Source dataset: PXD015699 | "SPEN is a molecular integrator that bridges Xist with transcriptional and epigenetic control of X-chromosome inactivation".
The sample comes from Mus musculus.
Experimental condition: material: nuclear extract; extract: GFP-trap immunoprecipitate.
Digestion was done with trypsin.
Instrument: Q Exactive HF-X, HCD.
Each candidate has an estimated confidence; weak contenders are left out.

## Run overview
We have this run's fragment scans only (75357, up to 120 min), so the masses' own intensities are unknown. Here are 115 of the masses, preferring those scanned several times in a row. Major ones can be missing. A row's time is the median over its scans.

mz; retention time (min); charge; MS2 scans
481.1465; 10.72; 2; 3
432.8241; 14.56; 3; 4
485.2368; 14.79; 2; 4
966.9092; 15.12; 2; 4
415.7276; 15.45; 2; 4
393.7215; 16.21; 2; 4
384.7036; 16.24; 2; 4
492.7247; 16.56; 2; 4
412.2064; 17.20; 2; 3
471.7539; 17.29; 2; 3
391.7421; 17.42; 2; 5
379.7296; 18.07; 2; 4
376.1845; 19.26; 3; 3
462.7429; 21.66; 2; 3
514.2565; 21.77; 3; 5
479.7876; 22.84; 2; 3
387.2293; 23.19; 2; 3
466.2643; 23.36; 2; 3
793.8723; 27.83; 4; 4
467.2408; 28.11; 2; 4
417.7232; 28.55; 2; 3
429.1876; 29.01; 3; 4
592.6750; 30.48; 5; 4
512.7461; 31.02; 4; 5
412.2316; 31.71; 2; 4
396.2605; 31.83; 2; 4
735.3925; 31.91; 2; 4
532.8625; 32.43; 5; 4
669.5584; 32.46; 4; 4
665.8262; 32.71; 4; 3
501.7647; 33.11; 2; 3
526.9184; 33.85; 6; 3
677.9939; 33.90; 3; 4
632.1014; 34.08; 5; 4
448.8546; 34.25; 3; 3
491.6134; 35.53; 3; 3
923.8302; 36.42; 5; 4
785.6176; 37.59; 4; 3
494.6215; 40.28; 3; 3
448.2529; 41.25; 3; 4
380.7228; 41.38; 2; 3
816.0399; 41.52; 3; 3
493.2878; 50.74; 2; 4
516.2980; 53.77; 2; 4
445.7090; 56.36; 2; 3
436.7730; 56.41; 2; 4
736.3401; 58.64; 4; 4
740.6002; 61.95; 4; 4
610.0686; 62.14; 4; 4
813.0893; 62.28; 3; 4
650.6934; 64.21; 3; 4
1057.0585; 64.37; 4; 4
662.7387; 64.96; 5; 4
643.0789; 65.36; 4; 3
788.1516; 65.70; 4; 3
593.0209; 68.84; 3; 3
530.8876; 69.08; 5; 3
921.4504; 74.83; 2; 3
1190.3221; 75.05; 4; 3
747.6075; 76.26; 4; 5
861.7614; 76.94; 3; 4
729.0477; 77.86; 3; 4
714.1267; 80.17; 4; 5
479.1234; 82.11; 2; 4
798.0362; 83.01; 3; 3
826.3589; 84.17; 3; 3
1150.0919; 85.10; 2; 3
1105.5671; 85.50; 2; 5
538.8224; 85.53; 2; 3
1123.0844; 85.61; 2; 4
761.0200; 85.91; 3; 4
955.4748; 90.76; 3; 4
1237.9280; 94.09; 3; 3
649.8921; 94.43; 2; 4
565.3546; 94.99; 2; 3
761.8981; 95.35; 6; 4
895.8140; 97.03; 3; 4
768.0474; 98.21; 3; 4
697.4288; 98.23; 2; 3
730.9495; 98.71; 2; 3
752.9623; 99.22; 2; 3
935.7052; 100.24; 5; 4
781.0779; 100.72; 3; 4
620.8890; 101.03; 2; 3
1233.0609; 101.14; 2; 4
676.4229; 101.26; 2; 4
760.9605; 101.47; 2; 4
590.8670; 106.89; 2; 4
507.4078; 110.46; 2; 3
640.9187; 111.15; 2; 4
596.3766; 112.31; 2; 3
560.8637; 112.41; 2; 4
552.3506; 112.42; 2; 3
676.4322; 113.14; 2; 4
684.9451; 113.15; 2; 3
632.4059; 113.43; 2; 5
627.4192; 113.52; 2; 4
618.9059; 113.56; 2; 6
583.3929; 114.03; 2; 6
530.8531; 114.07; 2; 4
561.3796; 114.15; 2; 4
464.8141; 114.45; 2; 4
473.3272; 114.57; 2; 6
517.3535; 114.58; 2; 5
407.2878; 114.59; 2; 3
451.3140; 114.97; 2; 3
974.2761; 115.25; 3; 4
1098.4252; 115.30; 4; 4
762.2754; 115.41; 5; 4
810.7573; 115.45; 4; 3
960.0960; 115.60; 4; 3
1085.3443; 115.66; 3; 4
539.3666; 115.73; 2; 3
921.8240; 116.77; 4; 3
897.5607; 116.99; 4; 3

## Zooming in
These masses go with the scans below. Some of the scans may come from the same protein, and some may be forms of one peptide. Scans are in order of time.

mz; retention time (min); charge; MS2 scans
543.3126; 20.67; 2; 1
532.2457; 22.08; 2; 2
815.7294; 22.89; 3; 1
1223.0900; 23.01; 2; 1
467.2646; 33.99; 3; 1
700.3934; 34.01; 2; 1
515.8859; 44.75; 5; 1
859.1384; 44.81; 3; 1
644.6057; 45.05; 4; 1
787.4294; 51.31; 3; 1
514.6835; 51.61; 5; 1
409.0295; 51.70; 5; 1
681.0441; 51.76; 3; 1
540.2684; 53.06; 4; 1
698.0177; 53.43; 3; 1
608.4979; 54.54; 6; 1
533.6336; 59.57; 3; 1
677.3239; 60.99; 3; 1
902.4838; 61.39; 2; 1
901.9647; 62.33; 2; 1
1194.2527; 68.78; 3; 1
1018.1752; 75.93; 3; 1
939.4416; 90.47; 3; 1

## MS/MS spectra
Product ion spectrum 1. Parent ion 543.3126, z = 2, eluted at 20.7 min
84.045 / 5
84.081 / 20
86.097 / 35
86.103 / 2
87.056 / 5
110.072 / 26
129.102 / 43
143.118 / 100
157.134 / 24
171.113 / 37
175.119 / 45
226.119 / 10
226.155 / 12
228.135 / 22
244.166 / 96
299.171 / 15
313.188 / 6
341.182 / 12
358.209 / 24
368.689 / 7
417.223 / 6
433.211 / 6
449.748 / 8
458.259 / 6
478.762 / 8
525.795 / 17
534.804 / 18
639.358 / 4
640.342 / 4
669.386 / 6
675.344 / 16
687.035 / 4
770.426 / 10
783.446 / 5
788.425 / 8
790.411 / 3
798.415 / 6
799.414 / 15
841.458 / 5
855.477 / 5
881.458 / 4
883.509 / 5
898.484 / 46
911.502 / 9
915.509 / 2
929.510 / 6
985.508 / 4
Sequence: AVGATRLNQR 0.99
From: Kinesin-like protein KIF22 (Kif22, Q3V300)
Peak assignments:
175.119: y1
417.223: y3
915.509: y8
458.259: y8++
171.113: b2
228.135: b3
299.171: b4
783.446: b8
911.502: b9
770.426: y6-NH3
841.458: y7-NH3
898.484: y8-NH3
449.748: y8-NH3++
143.118: a2
883.509: a9
534.804: p-NH3++
84.045: imm Q-NH3
86.097: imm L/I
87.056: imm N

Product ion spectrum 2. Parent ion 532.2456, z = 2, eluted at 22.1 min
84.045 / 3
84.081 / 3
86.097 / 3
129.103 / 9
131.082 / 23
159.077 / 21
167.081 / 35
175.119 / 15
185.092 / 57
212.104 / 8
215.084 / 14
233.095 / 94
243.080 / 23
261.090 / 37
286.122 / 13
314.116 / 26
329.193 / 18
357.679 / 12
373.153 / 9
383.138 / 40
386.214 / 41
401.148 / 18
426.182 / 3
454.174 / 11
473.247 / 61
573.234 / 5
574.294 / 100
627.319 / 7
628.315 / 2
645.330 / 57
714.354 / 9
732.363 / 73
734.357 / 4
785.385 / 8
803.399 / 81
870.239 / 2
Sequence: EMASATSGPGR 0.99
From: Kinesin-like protein KIF22 (Kif22, Q3V300)
Peak assignments:
175.119: y1
329.193: y3
386.214: y4
473.247: y5
574.294: y6
645.330: y7
732.363: y8
803.399: y9
261.090: b2
627.319: y7-H2O
714.354: y8-H2O
357.679: y8-H2O++
785.385: y9-H2O
243.080: b2-H2O
314.116: b3-H2O
401.148: b4-H2O
573.234: b6-H2O
233.095: a2
131.082: int AS-CO
159.077: int AS
212.104: int GPG
84.045: imm E-H2O

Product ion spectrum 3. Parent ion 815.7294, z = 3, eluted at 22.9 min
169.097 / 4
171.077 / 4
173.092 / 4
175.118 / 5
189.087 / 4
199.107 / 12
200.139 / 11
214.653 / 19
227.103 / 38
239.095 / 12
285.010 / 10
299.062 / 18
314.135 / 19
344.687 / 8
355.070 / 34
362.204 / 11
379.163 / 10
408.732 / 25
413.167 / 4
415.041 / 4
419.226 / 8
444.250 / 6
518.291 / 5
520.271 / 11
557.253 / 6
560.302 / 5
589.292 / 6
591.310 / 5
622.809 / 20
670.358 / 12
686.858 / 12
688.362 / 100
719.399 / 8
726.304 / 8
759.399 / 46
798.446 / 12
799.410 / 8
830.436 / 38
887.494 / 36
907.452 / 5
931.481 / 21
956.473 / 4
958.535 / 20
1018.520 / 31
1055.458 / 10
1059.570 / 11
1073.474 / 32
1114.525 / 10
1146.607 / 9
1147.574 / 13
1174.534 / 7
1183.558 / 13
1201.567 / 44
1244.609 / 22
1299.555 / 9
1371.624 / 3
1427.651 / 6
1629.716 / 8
Sequence: KAKGPEEESTGSPESTAAPASASQK 0.99
From: Kinesin-like protein KIF22 (Kif22, Q3V300)
Peak assignments:
362.204: y3
520.271: y5
591.310: y6
688.362: y7
344.687: y7++
759.399: y8
830.436: y9
931.481: y10
1018.520: y11
1147.574: y12
1244.609: y13
622.809: y13++
200.139: b2
956.473: b9
1114.525: b11
1201.567: b12
1427.651: b14
173.092: y3-NH3++
670.358: y7-H2O
1371.624: y15-NH3
1183.558: b12-H2O
169.097: int AP
171.077: int ST-H2O
189.087: int ST
199.107: int PE-CO
227.103: int PE
314.135: int SPE
413.167: int GPEE
557.253: int PESTAA

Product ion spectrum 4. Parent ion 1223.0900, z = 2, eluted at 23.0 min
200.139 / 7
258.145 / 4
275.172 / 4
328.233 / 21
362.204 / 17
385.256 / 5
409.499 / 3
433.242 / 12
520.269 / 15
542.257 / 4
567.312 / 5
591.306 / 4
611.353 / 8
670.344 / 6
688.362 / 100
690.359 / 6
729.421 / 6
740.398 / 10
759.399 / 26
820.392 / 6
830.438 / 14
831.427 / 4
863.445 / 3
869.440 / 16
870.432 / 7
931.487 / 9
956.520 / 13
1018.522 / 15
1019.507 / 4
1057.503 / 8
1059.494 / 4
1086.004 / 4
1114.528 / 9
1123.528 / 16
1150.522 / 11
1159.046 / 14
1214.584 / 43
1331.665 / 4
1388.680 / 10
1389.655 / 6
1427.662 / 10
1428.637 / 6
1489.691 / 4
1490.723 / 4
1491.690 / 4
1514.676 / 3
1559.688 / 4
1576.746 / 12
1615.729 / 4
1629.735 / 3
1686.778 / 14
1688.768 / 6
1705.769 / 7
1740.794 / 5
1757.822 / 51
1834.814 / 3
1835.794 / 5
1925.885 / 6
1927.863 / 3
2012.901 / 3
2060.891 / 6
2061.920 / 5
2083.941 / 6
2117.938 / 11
Same neutral mass as scan 3, in a different charge state and at about the same time. Recurring here: that scan's y3, y5, y6, y7, y8, y9, y10 and y11.
Sequence: KAKGPEEESTGSPESTAAPASASQK 0.99
From: Kinesin-like protein KIF22 (Kif22, Q3V300)
Peak assignments:
275.172: y2
362.204: y3
433.242: y4
520.269: y5
591.306: y6
688.362: y7
759.399: y8
830.438: y9
931.487: y10
1018.522: y11
1331.665: y14
1388.680: y15
1489.691: y16
1576.746: y17
1705.769: y18
1834.814: y19
2060.891: y21
2117.938: y22
1059.494: y22++
1123.528: y23++
1159.046: y24++
200.139: b2
328.233: b3
385.256: b4
611.353: b6
740.398: b7
869.440: b8
1057.503: b10
1114.528: b11
1427.662: b14
1514.676: b15
1615.729: b16
1686.778: b17
1757.822: b18
1925.885: b20
2012.901: b21
2083.941: b22
1086.004: b23++
258.145: y2-NH3
670.344: y7-H2O
1559.688: y17-NH3
1688.768: y18-NH3
1150.522: y24-NH3++
1740.794: b18-NH3
1214.584: p-NH3++
542.257: int PASASQ

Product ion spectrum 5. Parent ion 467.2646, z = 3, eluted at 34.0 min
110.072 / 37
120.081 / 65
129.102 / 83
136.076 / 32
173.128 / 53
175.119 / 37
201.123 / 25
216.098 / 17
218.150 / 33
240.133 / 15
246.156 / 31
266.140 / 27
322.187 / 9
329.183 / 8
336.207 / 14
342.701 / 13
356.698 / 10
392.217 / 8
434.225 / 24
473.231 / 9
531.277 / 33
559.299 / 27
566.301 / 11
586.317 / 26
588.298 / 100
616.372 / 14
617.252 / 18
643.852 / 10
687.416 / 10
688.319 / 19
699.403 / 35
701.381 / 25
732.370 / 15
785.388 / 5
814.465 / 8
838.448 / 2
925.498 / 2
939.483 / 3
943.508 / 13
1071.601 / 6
Sequence: LSQKELLGPSEAK 0.99
From: Kinesin-like protein KIF22 (Kif22, Q3V300)
Peak assignments:
218.150: y2
434.225: y4
531.277: y5
266.140: y5++
588.298: y6
701.381: y7
814.465: y8
943.508: y9
1071.601: y10
643.852: y12++
201.123: b2
329.183: b3
586.317: b5
699.403: b6
129.102: y1-H2O
925.498: y9-H2O
173.128: a2
216.098: int SQ
473.231: int SQKE

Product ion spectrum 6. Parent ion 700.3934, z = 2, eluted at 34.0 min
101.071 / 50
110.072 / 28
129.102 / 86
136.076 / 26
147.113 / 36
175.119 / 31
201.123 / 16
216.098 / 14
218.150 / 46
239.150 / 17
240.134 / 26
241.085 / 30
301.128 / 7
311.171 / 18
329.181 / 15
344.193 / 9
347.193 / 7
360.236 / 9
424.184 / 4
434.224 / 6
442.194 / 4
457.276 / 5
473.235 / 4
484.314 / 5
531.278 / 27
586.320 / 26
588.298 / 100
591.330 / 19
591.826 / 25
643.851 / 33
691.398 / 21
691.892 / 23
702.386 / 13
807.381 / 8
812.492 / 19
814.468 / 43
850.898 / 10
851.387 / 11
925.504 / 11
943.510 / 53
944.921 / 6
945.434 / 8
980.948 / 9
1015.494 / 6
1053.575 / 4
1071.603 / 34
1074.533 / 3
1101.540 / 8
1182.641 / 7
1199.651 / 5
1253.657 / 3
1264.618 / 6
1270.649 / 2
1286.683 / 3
Same neutral mass as scan 5, at another charge and at about the same time. Recurring here: scan 5's y2, y4, y5, y6, y8, y9, y10 and y12++.
Sequence: LSQKELLGPSEAK 0.99
From: Kinesin-like protein KIF22 (Kif22, Q3V300)
Peak assignments:
147.113: y1
218.150: y2
347.193: y3
434.224: y4
531.278: y5
588.298: y6
814.468: y8
943.510: y9
1071.603: y10
1199.651: y11
1286.683: y12
643.851: y12++
201.123: b2
329.181: b3
457.276: b4
586.320: b5
812.492: b7
1182.641: b11
591.826: b11++
129.102: y1-H2O
925.504: y9-H2O
591.330: y11-H2O++
311.171: b3-H2O
216.098: int SQ
344.193: int SQK
473.235: int SQKE
484.314: int KELL
101.071: imm Q

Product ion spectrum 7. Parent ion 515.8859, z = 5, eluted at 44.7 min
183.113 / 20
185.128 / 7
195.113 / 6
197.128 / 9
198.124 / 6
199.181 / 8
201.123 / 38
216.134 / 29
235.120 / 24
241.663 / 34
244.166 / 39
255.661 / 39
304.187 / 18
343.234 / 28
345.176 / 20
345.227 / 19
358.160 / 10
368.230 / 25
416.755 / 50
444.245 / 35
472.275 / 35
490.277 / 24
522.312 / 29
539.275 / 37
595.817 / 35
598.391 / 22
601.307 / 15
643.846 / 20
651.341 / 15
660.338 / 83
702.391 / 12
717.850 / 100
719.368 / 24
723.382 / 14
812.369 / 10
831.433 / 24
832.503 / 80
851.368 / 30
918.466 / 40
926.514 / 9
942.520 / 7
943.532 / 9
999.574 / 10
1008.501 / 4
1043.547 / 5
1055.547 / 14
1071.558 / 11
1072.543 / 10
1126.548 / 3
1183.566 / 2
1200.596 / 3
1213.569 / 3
Sequence: SKEVINRPFTNESLQPHALAPVK 0.90
From: Kinesin-like protein KIF22 (Kif22, Q3V300)
Peak assignments:
343.234: y3
598.391: y6
368.230: y7++
832.503: y8
416.755: y8++
702.391: y13++
216.134: b2
345.176: b3
444.245: b4
643.846: b11++
943.532: y9-NH3
472.275: y9-NH3++
198.124: b2-H2O
490.277: int PHALA

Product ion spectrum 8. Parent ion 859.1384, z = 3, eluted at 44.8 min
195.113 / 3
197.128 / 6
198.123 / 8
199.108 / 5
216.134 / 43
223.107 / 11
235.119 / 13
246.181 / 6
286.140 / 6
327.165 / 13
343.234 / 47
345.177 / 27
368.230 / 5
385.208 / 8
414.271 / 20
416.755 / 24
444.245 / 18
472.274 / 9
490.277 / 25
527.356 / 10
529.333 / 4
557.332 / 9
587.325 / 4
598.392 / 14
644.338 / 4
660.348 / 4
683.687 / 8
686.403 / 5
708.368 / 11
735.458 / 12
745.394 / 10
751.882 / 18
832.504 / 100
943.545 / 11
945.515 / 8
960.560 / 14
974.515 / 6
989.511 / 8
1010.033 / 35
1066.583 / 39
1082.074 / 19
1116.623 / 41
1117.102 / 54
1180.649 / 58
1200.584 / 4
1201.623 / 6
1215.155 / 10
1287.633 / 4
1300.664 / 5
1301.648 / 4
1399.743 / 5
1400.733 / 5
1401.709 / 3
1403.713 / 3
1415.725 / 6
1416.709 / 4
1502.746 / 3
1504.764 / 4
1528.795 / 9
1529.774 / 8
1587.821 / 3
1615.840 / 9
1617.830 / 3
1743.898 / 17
Same neutral mass as scan 7, at another charge and at about the same time. The peaks in common include that scan's b2, b3, b4, y3, y6, y7++, y8 and y8++.
Sequence: SKEVINRPFTNESLQPHALAPVK 0.99
From: Kinesin-like protein KIF22 (Kif22, Q3V300)
Peak assignments:
246.181: y2
343.234: y3
414.271: y4
527.356: y5
598.392: y6
735.458: y7
368.230: y7++
832.504: y8
416.755: y8++
960.560: y9
1010.033: y18++
1066.583: y19++
1180.649: y21++
216.134: b2
345.177: b3
444.245: b4
557.332: b5
1415.725: b12
708.368: b12++
1502.746: b13
751.882: b13++
1615.840: b14
1743.898: b15
989.511: b17++
1215.155: b22++
943.545: y9-NH3
472.274: y9-NH3++
198.123: b2-H2O
199.108: b2-NH3
327.165: b3-H2O
529.333: a5
197.128: int PV
235.119: int PH
490.277: int PHALA

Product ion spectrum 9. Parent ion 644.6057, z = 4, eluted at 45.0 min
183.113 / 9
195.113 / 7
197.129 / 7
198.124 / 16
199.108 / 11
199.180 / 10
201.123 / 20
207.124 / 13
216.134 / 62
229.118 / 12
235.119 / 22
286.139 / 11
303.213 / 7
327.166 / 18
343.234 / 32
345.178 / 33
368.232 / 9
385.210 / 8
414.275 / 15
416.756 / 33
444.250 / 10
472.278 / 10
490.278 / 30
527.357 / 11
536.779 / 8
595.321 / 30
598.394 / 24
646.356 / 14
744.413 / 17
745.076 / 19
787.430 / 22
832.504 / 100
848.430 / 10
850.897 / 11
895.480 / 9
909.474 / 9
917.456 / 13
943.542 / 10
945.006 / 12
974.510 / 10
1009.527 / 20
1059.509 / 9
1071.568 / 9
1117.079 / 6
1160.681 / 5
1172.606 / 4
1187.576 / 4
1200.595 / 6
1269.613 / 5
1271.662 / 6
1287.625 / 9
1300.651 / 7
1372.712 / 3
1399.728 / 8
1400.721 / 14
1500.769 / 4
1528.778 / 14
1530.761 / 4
The same neutral mass as scan 8, at another charge and at about the same time. Recurring here: scan 8's b4, y3, y4, y5, y6, y7++, y8 and y8++.
Sequence: SKEVINRPFTNESLQPHALAPVK 0.90
From: Kinesin-like protein KIF22 (Kif22, Q3V300)
Peak assignments:
343.234: y3
414.275: y4
527.357: y5
598.394: y6
368.232: y7++
832.504: y8
416.756: y8++
1160.681: y11
744.413: y20+++
787.430: y21+++
216.134: b2
345.178: b3
444.250: b4
943.542: y9-NH3
472.278: y9-NH3++
198.124: b2-H2O
199.108: b2-NH3
327.166: b3-H2O
183.113: int SL-H2O
197.129: int PV
201.123: int SL
207.124: int PH-CO
229.118: int EV
235.119: int PH
490.278: int PHALA

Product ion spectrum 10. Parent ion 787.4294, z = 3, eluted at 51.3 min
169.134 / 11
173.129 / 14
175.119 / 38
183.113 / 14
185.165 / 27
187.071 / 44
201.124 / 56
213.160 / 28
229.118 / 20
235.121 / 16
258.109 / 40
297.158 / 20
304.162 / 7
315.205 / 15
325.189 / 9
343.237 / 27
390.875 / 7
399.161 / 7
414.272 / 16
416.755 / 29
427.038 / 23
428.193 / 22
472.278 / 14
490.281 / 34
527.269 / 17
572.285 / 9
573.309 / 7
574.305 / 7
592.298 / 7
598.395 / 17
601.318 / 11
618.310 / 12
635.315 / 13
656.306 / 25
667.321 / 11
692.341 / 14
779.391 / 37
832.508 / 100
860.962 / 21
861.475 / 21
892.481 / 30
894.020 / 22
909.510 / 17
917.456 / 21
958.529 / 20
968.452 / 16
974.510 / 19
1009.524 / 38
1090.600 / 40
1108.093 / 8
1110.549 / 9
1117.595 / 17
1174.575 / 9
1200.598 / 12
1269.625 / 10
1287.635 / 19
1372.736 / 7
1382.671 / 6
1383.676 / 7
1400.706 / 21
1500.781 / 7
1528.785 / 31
Relative to scan 7, this peptide measures about 215.13 Da lighter. The peaks in common include scan 7's y3, y6, y8 and y8++. Moved by the same mass: that scan's b4 to 229.118 (b2 here).
Sequence: EVINRPFTNESLQPHALAPVK 0.90
From: Kinesin-like protein KIF22 (Kif22, Q3V300)
Peak assignments:
343.237: y3
414.272: y4
598.395: y6
832.508: y8
416.755: y8++
229.118: b2
1200.598: b10
1287.635: b11
1400.706: b12
1528.785: b13
917.456: b16++
1009.524: b18++
472.278: y9-NH3++
527.269: b9-H2O++
592.298: b10-NH3++
1269.625: b11-H2O
635.315: b11-H2O++
1383.676: b12-NH3
692.341: b12-NH3++
201.124: a2
1500.781: a13
490.281: int PHALA

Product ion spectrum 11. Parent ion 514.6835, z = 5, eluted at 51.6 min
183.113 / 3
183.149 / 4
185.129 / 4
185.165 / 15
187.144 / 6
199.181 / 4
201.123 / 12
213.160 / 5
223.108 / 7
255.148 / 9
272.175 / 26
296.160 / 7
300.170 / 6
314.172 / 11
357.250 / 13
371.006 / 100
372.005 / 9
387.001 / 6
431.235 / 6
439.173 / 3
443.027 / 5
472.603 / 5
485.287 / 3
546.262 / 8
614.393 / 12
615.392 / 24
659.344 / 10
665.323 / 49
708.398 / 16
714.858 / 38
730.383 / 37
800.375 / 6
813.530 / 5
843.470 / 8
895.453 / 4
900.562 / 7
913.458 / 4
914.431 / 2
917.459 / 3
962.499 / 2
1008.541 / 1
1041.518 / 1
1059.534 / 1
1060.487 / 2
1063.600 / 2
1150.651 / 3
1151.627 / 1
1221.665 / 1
Sequence: EKENTPTILQPPASYSGTVAKPLK 0.90
From: Kinesin-like protein KIF22 (Kif22, Q3V300)
Peak assignments:
357.250: y3
813.530: y8
900.562: y9
1063.600: y10
1150.651: y11
1221.665: y12
708.398: y14++
472.603: y14+++
800.375: b7
913.458: b8
895.453: b8-H2O
1008.541: b9-H2O

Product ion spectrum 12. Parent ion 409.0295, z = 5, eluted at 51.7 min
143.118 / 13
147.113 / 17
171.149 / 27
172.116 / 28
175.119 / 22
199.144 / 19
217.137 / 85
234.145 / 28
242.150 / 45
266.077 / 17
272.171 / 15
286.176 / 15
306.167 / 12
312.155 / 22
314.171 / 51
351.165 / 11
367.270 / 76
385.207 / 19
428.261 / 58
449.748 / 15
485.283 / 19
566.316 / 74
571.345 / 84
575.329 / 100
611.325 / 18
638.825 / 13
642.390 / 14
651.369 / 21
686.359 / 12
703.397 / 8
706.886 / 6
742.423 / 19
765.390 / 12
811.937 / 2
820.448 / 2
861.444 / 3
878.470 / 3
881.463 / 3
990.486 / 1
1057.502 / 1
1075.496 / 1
Sequence: VVDALNQGLPRIPYRDSK 0.99
From: Kinesin-like protein KIF22 (Kif22, Q3V300)
Peak assignments:
147.113: y1
234.145: y2
765.390: y6
878.470: y7
566.316: y9++
651.369: y11++
199.144: b2
314.171: b3
385.207: b4
861.444: y7-NH3
706.886: y12-NH3++
820.448: y14-NH3++
171.149: a2
286.176: a3

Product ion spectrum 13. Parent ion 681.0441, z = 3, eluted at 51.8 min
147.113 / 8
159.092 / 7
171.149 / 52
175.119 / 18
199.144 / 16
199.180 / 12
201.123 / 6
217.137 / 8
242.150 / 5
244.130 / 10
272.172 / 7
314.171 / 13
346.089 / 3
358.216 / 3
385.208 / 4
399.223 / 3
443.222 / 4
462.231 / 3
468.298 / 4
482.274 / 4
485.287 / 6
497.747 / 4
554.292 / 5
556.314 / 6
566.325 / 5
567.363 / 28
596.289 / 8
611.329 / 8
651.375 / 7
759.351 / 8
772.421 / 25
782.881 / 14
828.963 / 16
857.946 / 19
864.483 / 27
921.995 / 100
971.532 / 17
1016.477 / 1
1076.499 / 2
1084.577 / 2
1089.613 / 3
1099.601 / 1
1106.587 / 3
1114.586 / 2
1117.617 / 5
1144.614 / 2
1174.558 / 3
Same neutral mass as scan 12, at another charge and at about the same time. Recurring here: scan 12's b2, b3, b4, y1 and y11++.
Sequence: VVDALNQGLPRIPYRDSK 0.90
From: Kinesin-like protein KIF22 (Kif22, Q3V300)
Peak assignments:
147.113: y1
651.375: y11++
772.421: y13++
828.963: y14++
864.483: y15++
921.995: y16++
971.532: y17++
199.144: b2
314.171: b3
385.208: b4
171.149: a2
399.223: int VDAL

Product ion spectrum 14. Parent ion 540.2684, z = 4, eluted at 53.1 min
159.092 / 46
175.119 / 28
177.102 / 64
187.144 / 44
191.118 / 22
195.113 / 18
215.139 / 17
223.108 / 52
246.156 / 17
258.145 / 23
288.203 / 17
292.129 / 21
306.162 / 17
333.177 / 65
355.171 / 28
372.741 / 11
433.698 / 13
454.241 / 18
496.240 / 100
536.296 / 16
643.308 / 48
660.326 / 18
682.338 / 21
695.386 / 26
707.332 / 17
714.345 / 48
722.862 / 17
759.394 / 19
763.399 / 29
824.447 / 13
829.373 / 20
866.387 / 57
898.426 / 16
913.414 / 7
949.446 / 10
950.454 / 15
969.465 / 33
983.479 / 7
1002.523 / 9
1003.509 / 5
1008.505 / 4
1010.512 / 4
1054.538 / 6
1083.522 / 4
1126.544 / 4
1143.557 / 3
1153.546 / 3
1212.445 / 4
Sequence: KYQETLKYQFDAFYGEK 0.90
From: Kinesin-like protein KIF22 (Kif22, Q3V300)
Peak assignments:
333.177: y3
496.240: y4
643.308: y5
714.345: y6
829.373: y7
763.399: b6
722.862: b11++
258.145: y2-H2O

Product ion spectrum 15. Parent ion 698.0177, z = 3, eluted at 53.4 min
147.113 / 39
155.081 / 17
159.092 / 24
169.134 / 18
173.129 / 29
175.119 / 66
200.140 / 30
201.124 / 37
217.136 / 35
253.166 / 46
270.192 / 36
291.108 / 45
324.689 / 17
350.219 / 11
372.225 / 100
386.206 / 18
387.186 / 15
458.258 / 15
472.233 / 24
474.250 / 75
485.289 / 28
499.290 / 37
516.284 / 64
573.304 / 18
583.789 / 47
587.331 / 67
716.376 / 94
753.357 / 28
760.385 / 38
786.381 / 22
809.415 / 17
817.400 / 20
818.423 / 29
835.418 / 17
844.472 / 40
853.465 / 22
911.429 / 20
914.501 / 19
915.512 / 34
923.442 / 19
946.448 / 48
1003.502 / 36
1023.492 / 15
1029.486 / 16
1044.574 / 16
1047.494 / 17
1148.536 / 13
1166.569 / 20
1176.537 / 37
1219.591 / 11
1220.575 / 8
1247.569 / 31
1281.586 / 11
Sequence: LRPFMDGETEAKELPCVR picked at isotope +1 0.99
From: Kinesin-like protein KIF22 (Kif22, Q3V300)
Peak assignments:
175.119: y1
474.250: y4
587.331: y5
716.376: y6
844.472: y7
915.512: y8
458.258: y8++
573.304: y10++
911.429: y16++
270.192: b2
760.385: b6
817.400: b7
946.448: b8
1047.494: b9
1176.537: b10
1247.569: b11
253.166: b2-NH3
350.219: b3-NH3
1029.486: b9-H2O
1148.536: a10
200.140: int AK

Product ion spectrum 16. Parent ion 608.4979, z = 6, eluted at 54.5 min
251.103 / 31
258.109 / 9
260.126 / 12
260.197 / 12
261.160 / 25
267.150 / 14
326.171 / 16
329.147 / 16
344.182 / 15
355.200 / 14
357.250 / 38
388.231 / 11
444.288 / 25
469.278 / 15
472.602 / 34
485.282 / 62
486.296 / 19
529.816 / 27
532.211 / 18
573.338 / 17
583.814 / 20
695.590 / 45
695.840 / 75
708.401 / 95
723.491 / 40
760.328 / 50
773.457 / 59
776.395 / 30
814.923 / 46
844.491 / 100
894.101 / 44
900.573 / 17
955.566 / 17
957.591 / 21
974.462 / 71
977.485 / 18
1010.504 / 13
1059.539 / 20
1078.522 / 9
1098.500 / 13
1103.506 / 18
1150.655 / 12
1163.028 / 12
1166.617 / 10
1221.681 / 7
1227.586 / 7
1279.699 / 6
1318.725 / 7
Compared with scan 11, this peptide measures about 1076.56 Da heavier. The peaks in common include that scan's y3, y11, y12, y14++ and y14+++.
Sequence: VLAQEAPDPREKENTPTILQPPASYSGTVAKPLK 0.60; else anything else 0.40
From: Kinesin-like protein KIF22 (Kif22, Q3V300), if the peptide is right
Peak assignments:
260.197: y2
357.250: y3
1150.655: y11
1221.681: y12
1318.725: y13
708.401: y14++
472.602: y14+++
1059.539: b10-H2O

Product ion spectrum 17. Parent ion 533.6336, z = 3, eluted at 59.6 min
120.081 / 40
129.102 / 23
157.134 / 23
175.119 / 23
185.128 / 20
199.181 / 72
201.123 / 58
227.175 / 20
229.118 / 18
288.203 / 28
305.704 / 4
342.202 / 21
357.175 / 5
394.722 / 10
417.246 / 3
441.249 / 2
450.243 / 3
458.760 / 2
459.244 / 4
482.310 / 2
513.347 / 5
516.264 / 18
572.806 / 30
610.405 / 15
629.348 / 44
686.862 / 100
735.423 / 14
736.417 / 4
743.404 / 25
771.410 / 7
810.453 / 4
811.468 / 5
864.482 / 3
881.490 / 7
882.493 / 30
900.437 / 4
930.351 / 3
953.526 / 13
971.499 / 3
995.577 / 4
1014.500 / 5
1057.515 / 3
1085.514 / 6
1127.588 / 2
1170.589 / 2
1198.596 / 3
Sequence: LLDLLNEGSARELR 0.99
From: Kinesin-like protein KIF22 (Kif22, Q3V300)
Peak assignments:
175.119: y1
288.203: y2
417.246: y3
394.722: y7++
459.244: y8++
516.264: y9++
572.806: y10++
629.348: y11++
686.862: y12++
743.404: y13++
227.175: b2
342.202: b3
771.410: y7-NH3
450.243: y8-H2O++
1014.500: y9-NH3
1127.588: y10-NH3
199.181: a2
201.123: int LD-CO
229.118: int LD
357.175: int LNE

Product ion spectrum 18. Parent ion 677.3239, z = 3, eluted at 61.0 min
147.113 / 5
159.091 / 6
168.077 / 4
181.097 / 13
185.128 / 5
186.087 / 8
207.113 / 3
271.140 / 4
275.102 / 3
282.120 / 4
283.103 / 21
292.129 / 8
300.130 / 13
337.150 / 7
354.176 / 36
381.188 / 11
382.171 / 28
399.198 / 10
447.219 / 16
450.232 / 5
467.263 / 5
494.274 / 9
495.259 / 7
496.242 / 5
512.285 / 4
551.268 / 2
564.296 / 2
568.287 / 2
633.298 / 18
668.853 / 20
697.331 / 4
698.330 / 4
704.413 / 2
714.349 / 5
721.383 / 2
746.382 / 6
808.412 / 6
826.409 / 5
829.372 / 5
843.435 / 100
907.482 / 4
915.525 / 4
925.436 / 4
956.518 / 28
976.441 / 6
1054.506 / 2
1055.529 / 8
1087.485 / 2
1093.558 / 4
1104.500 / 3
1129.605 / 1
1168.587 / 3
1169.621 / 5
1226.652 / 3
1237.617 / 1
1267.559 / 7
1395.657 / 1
Relative to scan 14, this peptide measures about 128.09 Da lighter. Recurring here: scan 14's y4, y6 and y7.
Sequence: YQETLKYQFDAFYGEK 0.90
From: Kinesin-like protein KIF22 (Kif22, Q3V300)
Peak assignments:
147.113: y1
496.242: y4
714.349: y6
829.372: y7
976.441: y8
1104.500: y9
1267.559: y10
1395.657: y11
698.330: y11++
292.129: b2
925.436: y15-NH3++
275.102: b2-NH3
Likely interfering peptide: QGNVLPLWGNEK (2+, m/z 677.86): b2 186.087, b3 300.130, b4 399.198, y4 447.219, b5 512.285, y5 633.298, y6 746.382, y7 843.435, y8 956.518, y11 1226.652

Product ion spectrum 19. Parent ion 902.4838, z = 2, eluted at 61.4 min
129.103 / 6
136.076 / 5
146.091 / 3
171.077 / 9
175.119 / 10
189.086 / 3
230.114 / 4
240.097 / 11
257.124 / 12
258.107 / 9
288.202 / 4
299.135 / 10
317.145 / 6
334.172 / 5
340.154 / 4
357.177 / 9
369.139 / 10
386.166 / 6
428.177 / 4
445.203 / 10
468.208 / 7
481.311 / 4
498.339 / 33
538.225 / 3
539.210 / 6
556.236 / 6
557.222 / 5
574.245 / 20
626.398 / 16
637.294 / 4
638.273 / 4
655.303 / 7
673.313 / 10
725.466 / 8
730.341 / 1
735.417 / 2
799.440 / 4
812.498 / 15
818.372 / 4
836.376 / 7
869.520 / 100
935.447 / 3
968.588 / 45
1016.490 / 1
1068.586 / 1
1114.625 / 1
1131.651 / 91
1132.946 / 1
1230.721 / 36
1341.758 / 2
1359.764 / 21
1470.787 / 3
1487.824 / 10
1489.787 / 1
Sequence: STQQEVYVGSVQPILR 0.99
From: Kinesin-like protein KIF22 (Kif22, Q3V300)
Peak assignments:
175.119: y1
288.202: y2
498.339: y4
626.398: y5
725.466: y6
812.498: y7
869.520: y8
968.588: y9
1131.651: y10
1230.721: y11
1359.764: y12
1487.824: y13
189.086: b2
317.145: b3
445.203: b4
574.245: b5
673.313: b6
836.376: b7
935.447: b8
481.311: y4-NH3
1114.625: y10-NH3
1341.758: y12-H2O
1470.787: y13-NH3
799.440: y14-H2O++
171.077: b2-H2O
299.135: b3-H2O
428.177: b4-NH3
556.236: b5-H2O
557.222: b5-NH3
655.303: b6-H2O
818.372: b7-H2O
230.114: int TQ
240.097: int QE-H2O
257.124: int QQ
258.107: int QE
357.177: int QEV
386.166: int QQE
136.076: imm Y

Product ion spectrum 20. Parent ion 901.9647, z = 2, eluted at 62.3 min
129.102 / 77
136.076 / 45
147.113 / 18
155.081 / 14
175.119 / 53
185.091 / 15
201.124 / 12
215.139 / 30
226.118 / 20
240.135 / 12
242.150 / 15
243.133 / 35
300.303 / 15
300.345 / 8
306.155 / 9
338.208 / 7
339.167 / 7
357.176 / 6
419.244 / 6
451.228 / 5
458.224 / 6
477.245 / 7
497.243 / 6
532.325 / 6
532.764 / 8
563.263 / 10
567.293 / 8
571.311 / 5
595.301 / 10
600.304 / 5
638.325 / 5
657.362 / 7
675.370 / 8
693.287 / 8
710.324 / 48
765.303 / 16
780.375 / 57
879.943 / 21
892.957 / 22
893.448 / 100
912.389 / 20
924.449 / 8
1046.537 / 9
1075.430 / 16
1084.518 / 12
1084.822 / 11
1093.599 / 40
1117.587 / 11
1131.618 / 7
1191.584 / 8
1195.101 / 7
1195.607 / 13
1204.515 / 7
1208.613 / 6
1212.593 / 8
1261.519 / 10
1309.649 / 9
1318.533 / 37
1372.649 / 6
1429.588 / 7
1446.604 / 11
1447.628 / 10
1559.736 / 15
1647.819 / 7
Sequence: RFYQDTISALNFTAR 0.90
From: Kinesin-like protein KIF22 (Kif22, Q3V300)
Peak assignments:
175.119: y1
1093.599: y10
1208.613: y11
595.301: b4
710.324: b5
924.449: b7
1195.607: b10
1309.649: b11
477.245: y4-NH3
1191.584: y11-NH3
693.287: b5-NH3
497.243: b8-H2O++
532.764: b9-H2O++
892.957: p-H2O++
893.448: p-NH3++
458.224: int QDTI
136.076: imm Y

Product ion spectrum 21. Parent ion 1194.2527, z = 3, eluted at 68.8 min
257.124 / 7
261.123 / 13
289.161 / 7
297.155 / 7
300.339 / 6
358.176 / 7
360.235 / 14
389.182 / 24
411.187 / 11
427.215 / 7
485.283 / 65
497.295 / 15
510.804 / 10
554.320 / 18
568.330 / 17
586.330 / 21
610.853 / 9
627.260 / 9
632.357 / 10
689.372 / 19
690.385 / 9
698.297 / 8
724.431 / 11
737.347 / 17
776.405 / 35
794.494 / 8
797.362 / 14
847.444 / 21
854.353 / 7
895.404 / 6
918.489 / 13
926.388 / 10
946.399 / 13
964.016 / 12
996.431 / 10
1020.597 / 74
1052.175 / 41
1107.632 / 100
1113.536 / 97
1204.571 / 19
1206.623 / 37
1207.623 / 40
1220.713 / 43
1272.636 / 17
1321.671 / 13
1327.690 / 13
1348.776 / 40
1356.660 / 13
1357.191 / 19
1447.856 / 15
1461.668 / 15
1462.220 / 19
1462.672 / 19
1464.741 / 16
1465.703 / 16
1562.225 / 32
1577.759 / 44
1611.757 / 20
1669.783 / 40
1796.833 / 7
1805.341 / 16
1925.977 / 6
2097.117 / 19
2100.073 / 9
Sequence: LEPSPESEAVEKDEDYWEVQISPELLAHGRK 0.90
From: Kinesin-like protein KIF22 (Kif22, Q3V300)
Peak assignments:
360.235: y3
497.295: y4
568.330: y5
794.494: y7
1020.597: y9
510.804: y9++
1107.632: y10
554.320: y10++
1220.713: y11
610.853: y11++
1348.776: y12
1447.856: y13
724.431: y13++
1356.660: y23++
1464.741: y25++
1577.759: y27++
1669.783: y29++
427.215: b4
411.187: int EPSP
627.260: int PSPESE

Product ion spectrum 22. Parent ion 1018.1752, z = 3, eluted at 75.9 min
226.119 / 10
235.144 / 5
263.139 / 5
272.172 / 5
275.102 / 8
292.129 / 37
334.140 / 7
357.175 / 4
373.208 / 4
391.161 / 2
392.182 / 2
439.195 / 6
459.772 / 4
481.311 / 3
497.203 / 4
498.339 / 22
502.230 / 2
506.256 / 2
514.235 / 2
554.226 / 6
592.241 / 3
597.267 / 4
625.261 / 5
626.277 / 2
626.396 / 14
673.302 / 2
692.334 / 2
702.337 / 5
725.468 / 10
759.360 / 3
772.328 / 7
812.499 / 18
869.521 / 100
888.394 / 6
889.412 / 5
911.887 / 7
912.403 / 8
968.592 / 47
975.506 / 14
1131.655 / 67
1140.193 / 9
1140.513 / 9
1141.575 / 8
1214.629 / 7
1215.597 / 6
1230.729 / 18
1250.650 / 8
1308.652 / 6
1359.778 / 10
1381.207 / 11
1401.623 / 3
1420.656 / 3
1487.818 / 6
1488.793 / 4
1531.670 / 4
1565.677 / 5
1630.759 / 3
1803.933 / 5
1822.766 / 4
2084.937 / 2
Relative to scan 19, the neutral mass is about 1248.55 Da heavier. The peaks in common include that scan's y6, y7, y8, y9, y10, y11, y12 and y13. Shifted by that mass: scan 19's b3 to 1565.677 (b13 here), b5 to 1822.766 (b15 here), b7 to 2084.937 (b17 here).
Sequence: YQFDAFYGEKSTQQEVYVGSVQPILR 0.99
From: Kinesin-like protein KIF22 (Kif22, Q3V300)
Peak assignments:
498.339: y4
626.396: y5
725.468: y6
812.499: y7
869.521: y8
968.592: y9
1131.655: y10
1230.729: y11
1359.778: y12
1487.818: y13
1803.933: y16
1214.629: y21++
1381.207: y24++
292.129: b2
439.195: b3
554.226: b4
625.261: b5
772.328: b6
1565.677: b13
1822.766: b15
911.887: b15++
2084.937: b17
481.311: y4-NH3
275.102: b2-NH3
597.267: a5
226.119: int QP
235.144: int VY-CO
263.139: int VY
334.140: int FDA
357.175: int QEV
391.161: int QFD
392.182: int EVY
497.203: int DAFY

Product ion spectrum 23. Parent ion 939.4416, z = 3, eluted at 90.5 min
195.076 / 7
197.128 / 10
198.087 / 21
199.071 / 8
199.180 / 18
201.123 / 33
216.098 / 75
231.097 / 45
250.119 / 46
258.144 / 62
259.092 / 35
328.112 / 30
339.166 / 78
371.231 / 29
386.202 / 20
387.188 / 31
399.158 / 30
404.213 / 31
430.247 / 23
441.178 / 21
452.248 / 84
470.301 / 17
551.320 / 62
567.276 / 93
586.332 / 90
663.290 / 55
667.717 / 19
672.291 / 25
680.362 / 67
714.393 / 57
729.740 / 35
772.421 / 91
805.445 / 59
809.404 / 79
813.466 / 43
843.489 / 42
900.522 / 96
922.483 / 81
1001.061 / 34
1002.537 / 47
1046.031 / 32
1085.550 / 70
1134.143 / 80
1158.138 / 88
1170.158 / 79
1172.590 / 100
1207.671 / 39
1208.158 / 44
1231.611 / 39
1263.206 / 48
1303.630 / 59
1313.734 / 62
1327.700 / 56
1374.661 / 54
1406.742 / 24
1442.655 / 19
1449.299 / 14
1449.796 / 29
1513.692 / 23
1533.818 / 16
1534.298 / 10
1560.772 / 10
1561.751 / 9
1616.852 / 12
Sequence: EESAEGRPWDVSVAMSYLEIYQEK 0.99
From: Kinesin-like protein KIF22 (Kif22, Q3V300)
Peak assignments:
404.213: y3
567.276: y4
680.362: y5
809.404: y6
922.483: y7
1085.550: y8
1172.590: y9
1303.630: y10
1374.661: y11
1560.772: y13
259.092: b2
672.291: b12++
1442.655: b13
1513.692: b14
258.144: y2-H2O
386.202: y3-H2O
387.188: y3-NH3
328.112: b3-H2O
663.290: b12-H2O++
231.097: a2

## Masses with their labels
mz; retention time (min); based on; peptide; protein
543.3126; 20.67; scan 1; AVGATRLNQR; Kif22
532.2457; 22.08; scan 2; EMASATSGPGR; Kif22
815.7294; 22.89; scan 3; KAKGPEEESTGSPESTAAPASASQK; Kif22
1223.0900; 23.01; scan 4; KAKGPEEESTGSPESTAAPASASQK; Kif22
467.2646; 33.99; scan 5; LSQKELLGPSEAK; Kif22
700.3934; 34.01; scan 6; LSQKELLGPSEAK; Kif22
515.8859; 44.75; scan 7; SKEVINRPFTNESLQPHALAPVK; Kif22
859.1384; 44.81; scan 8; SKEVINRPFTNESLQPHALAPVK; Kif22
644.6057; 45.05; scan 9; SKEVINRPFTNESLQPHALAPVK; Kif22
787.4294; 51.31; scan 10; EVINRPFTNESLQPHALAPVK; Kif22
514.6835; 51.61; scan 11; EKENTPTILQPPASYSGTVAKPLK; Kif22
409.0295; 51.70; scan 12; VVDALNQGLPRIPYRDSK; Kif22
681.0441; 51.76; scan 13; VVDALNQGLPRIPYRDSK; Kif22
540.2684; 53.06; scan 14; KYQETLKYQFDAFYGEK; Kif22
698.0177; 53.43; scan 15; LRPFMDGETEAKELPCVR picked at isotope +1; Kif22
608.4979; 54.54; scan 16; VLAQEAPDPREKENTPTILQPPASYSGTVAKPLK (uncertain); Kif22, if the peptide is right
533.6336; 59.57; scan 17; LLDLLNEGSARELR; Kif22
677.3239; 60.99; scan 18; YQETLKYQFDAFYGEK; Kif22
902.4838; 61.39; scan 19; STQQEVYVGSVQPILR; Kif22
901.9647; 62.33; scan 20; RFYQDTISALNFTAR; Kif22
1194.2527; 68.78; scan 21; LEPSPESEAVEKDEDYWEVQISPELLAHGRK; Kif22
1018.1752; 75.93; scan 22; YQFDAFYGEKSTQQEVYVGSVQPILR; Kif22
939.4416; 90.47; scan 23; EESAEGRPWDVSVAMSYLEIYQEK; Kif22

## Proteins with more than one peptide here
- Scans 1, 2, 3, 4, 5, 6, 7, 8, 9, 10, 11, 12, 13, 14, 15, 17, 18, 19, 20, 21, 22 and 23: 17 peptides of Kinesin-like protein KIF22 (Kif22, Q3V300). These scans cover residues 13-23, 45-62, 76-108, 155-178, 228-237, 302-319, 345-420, 501-524, 555-585 and 587-600 of its 660 residues. Scan 16 may belong here too.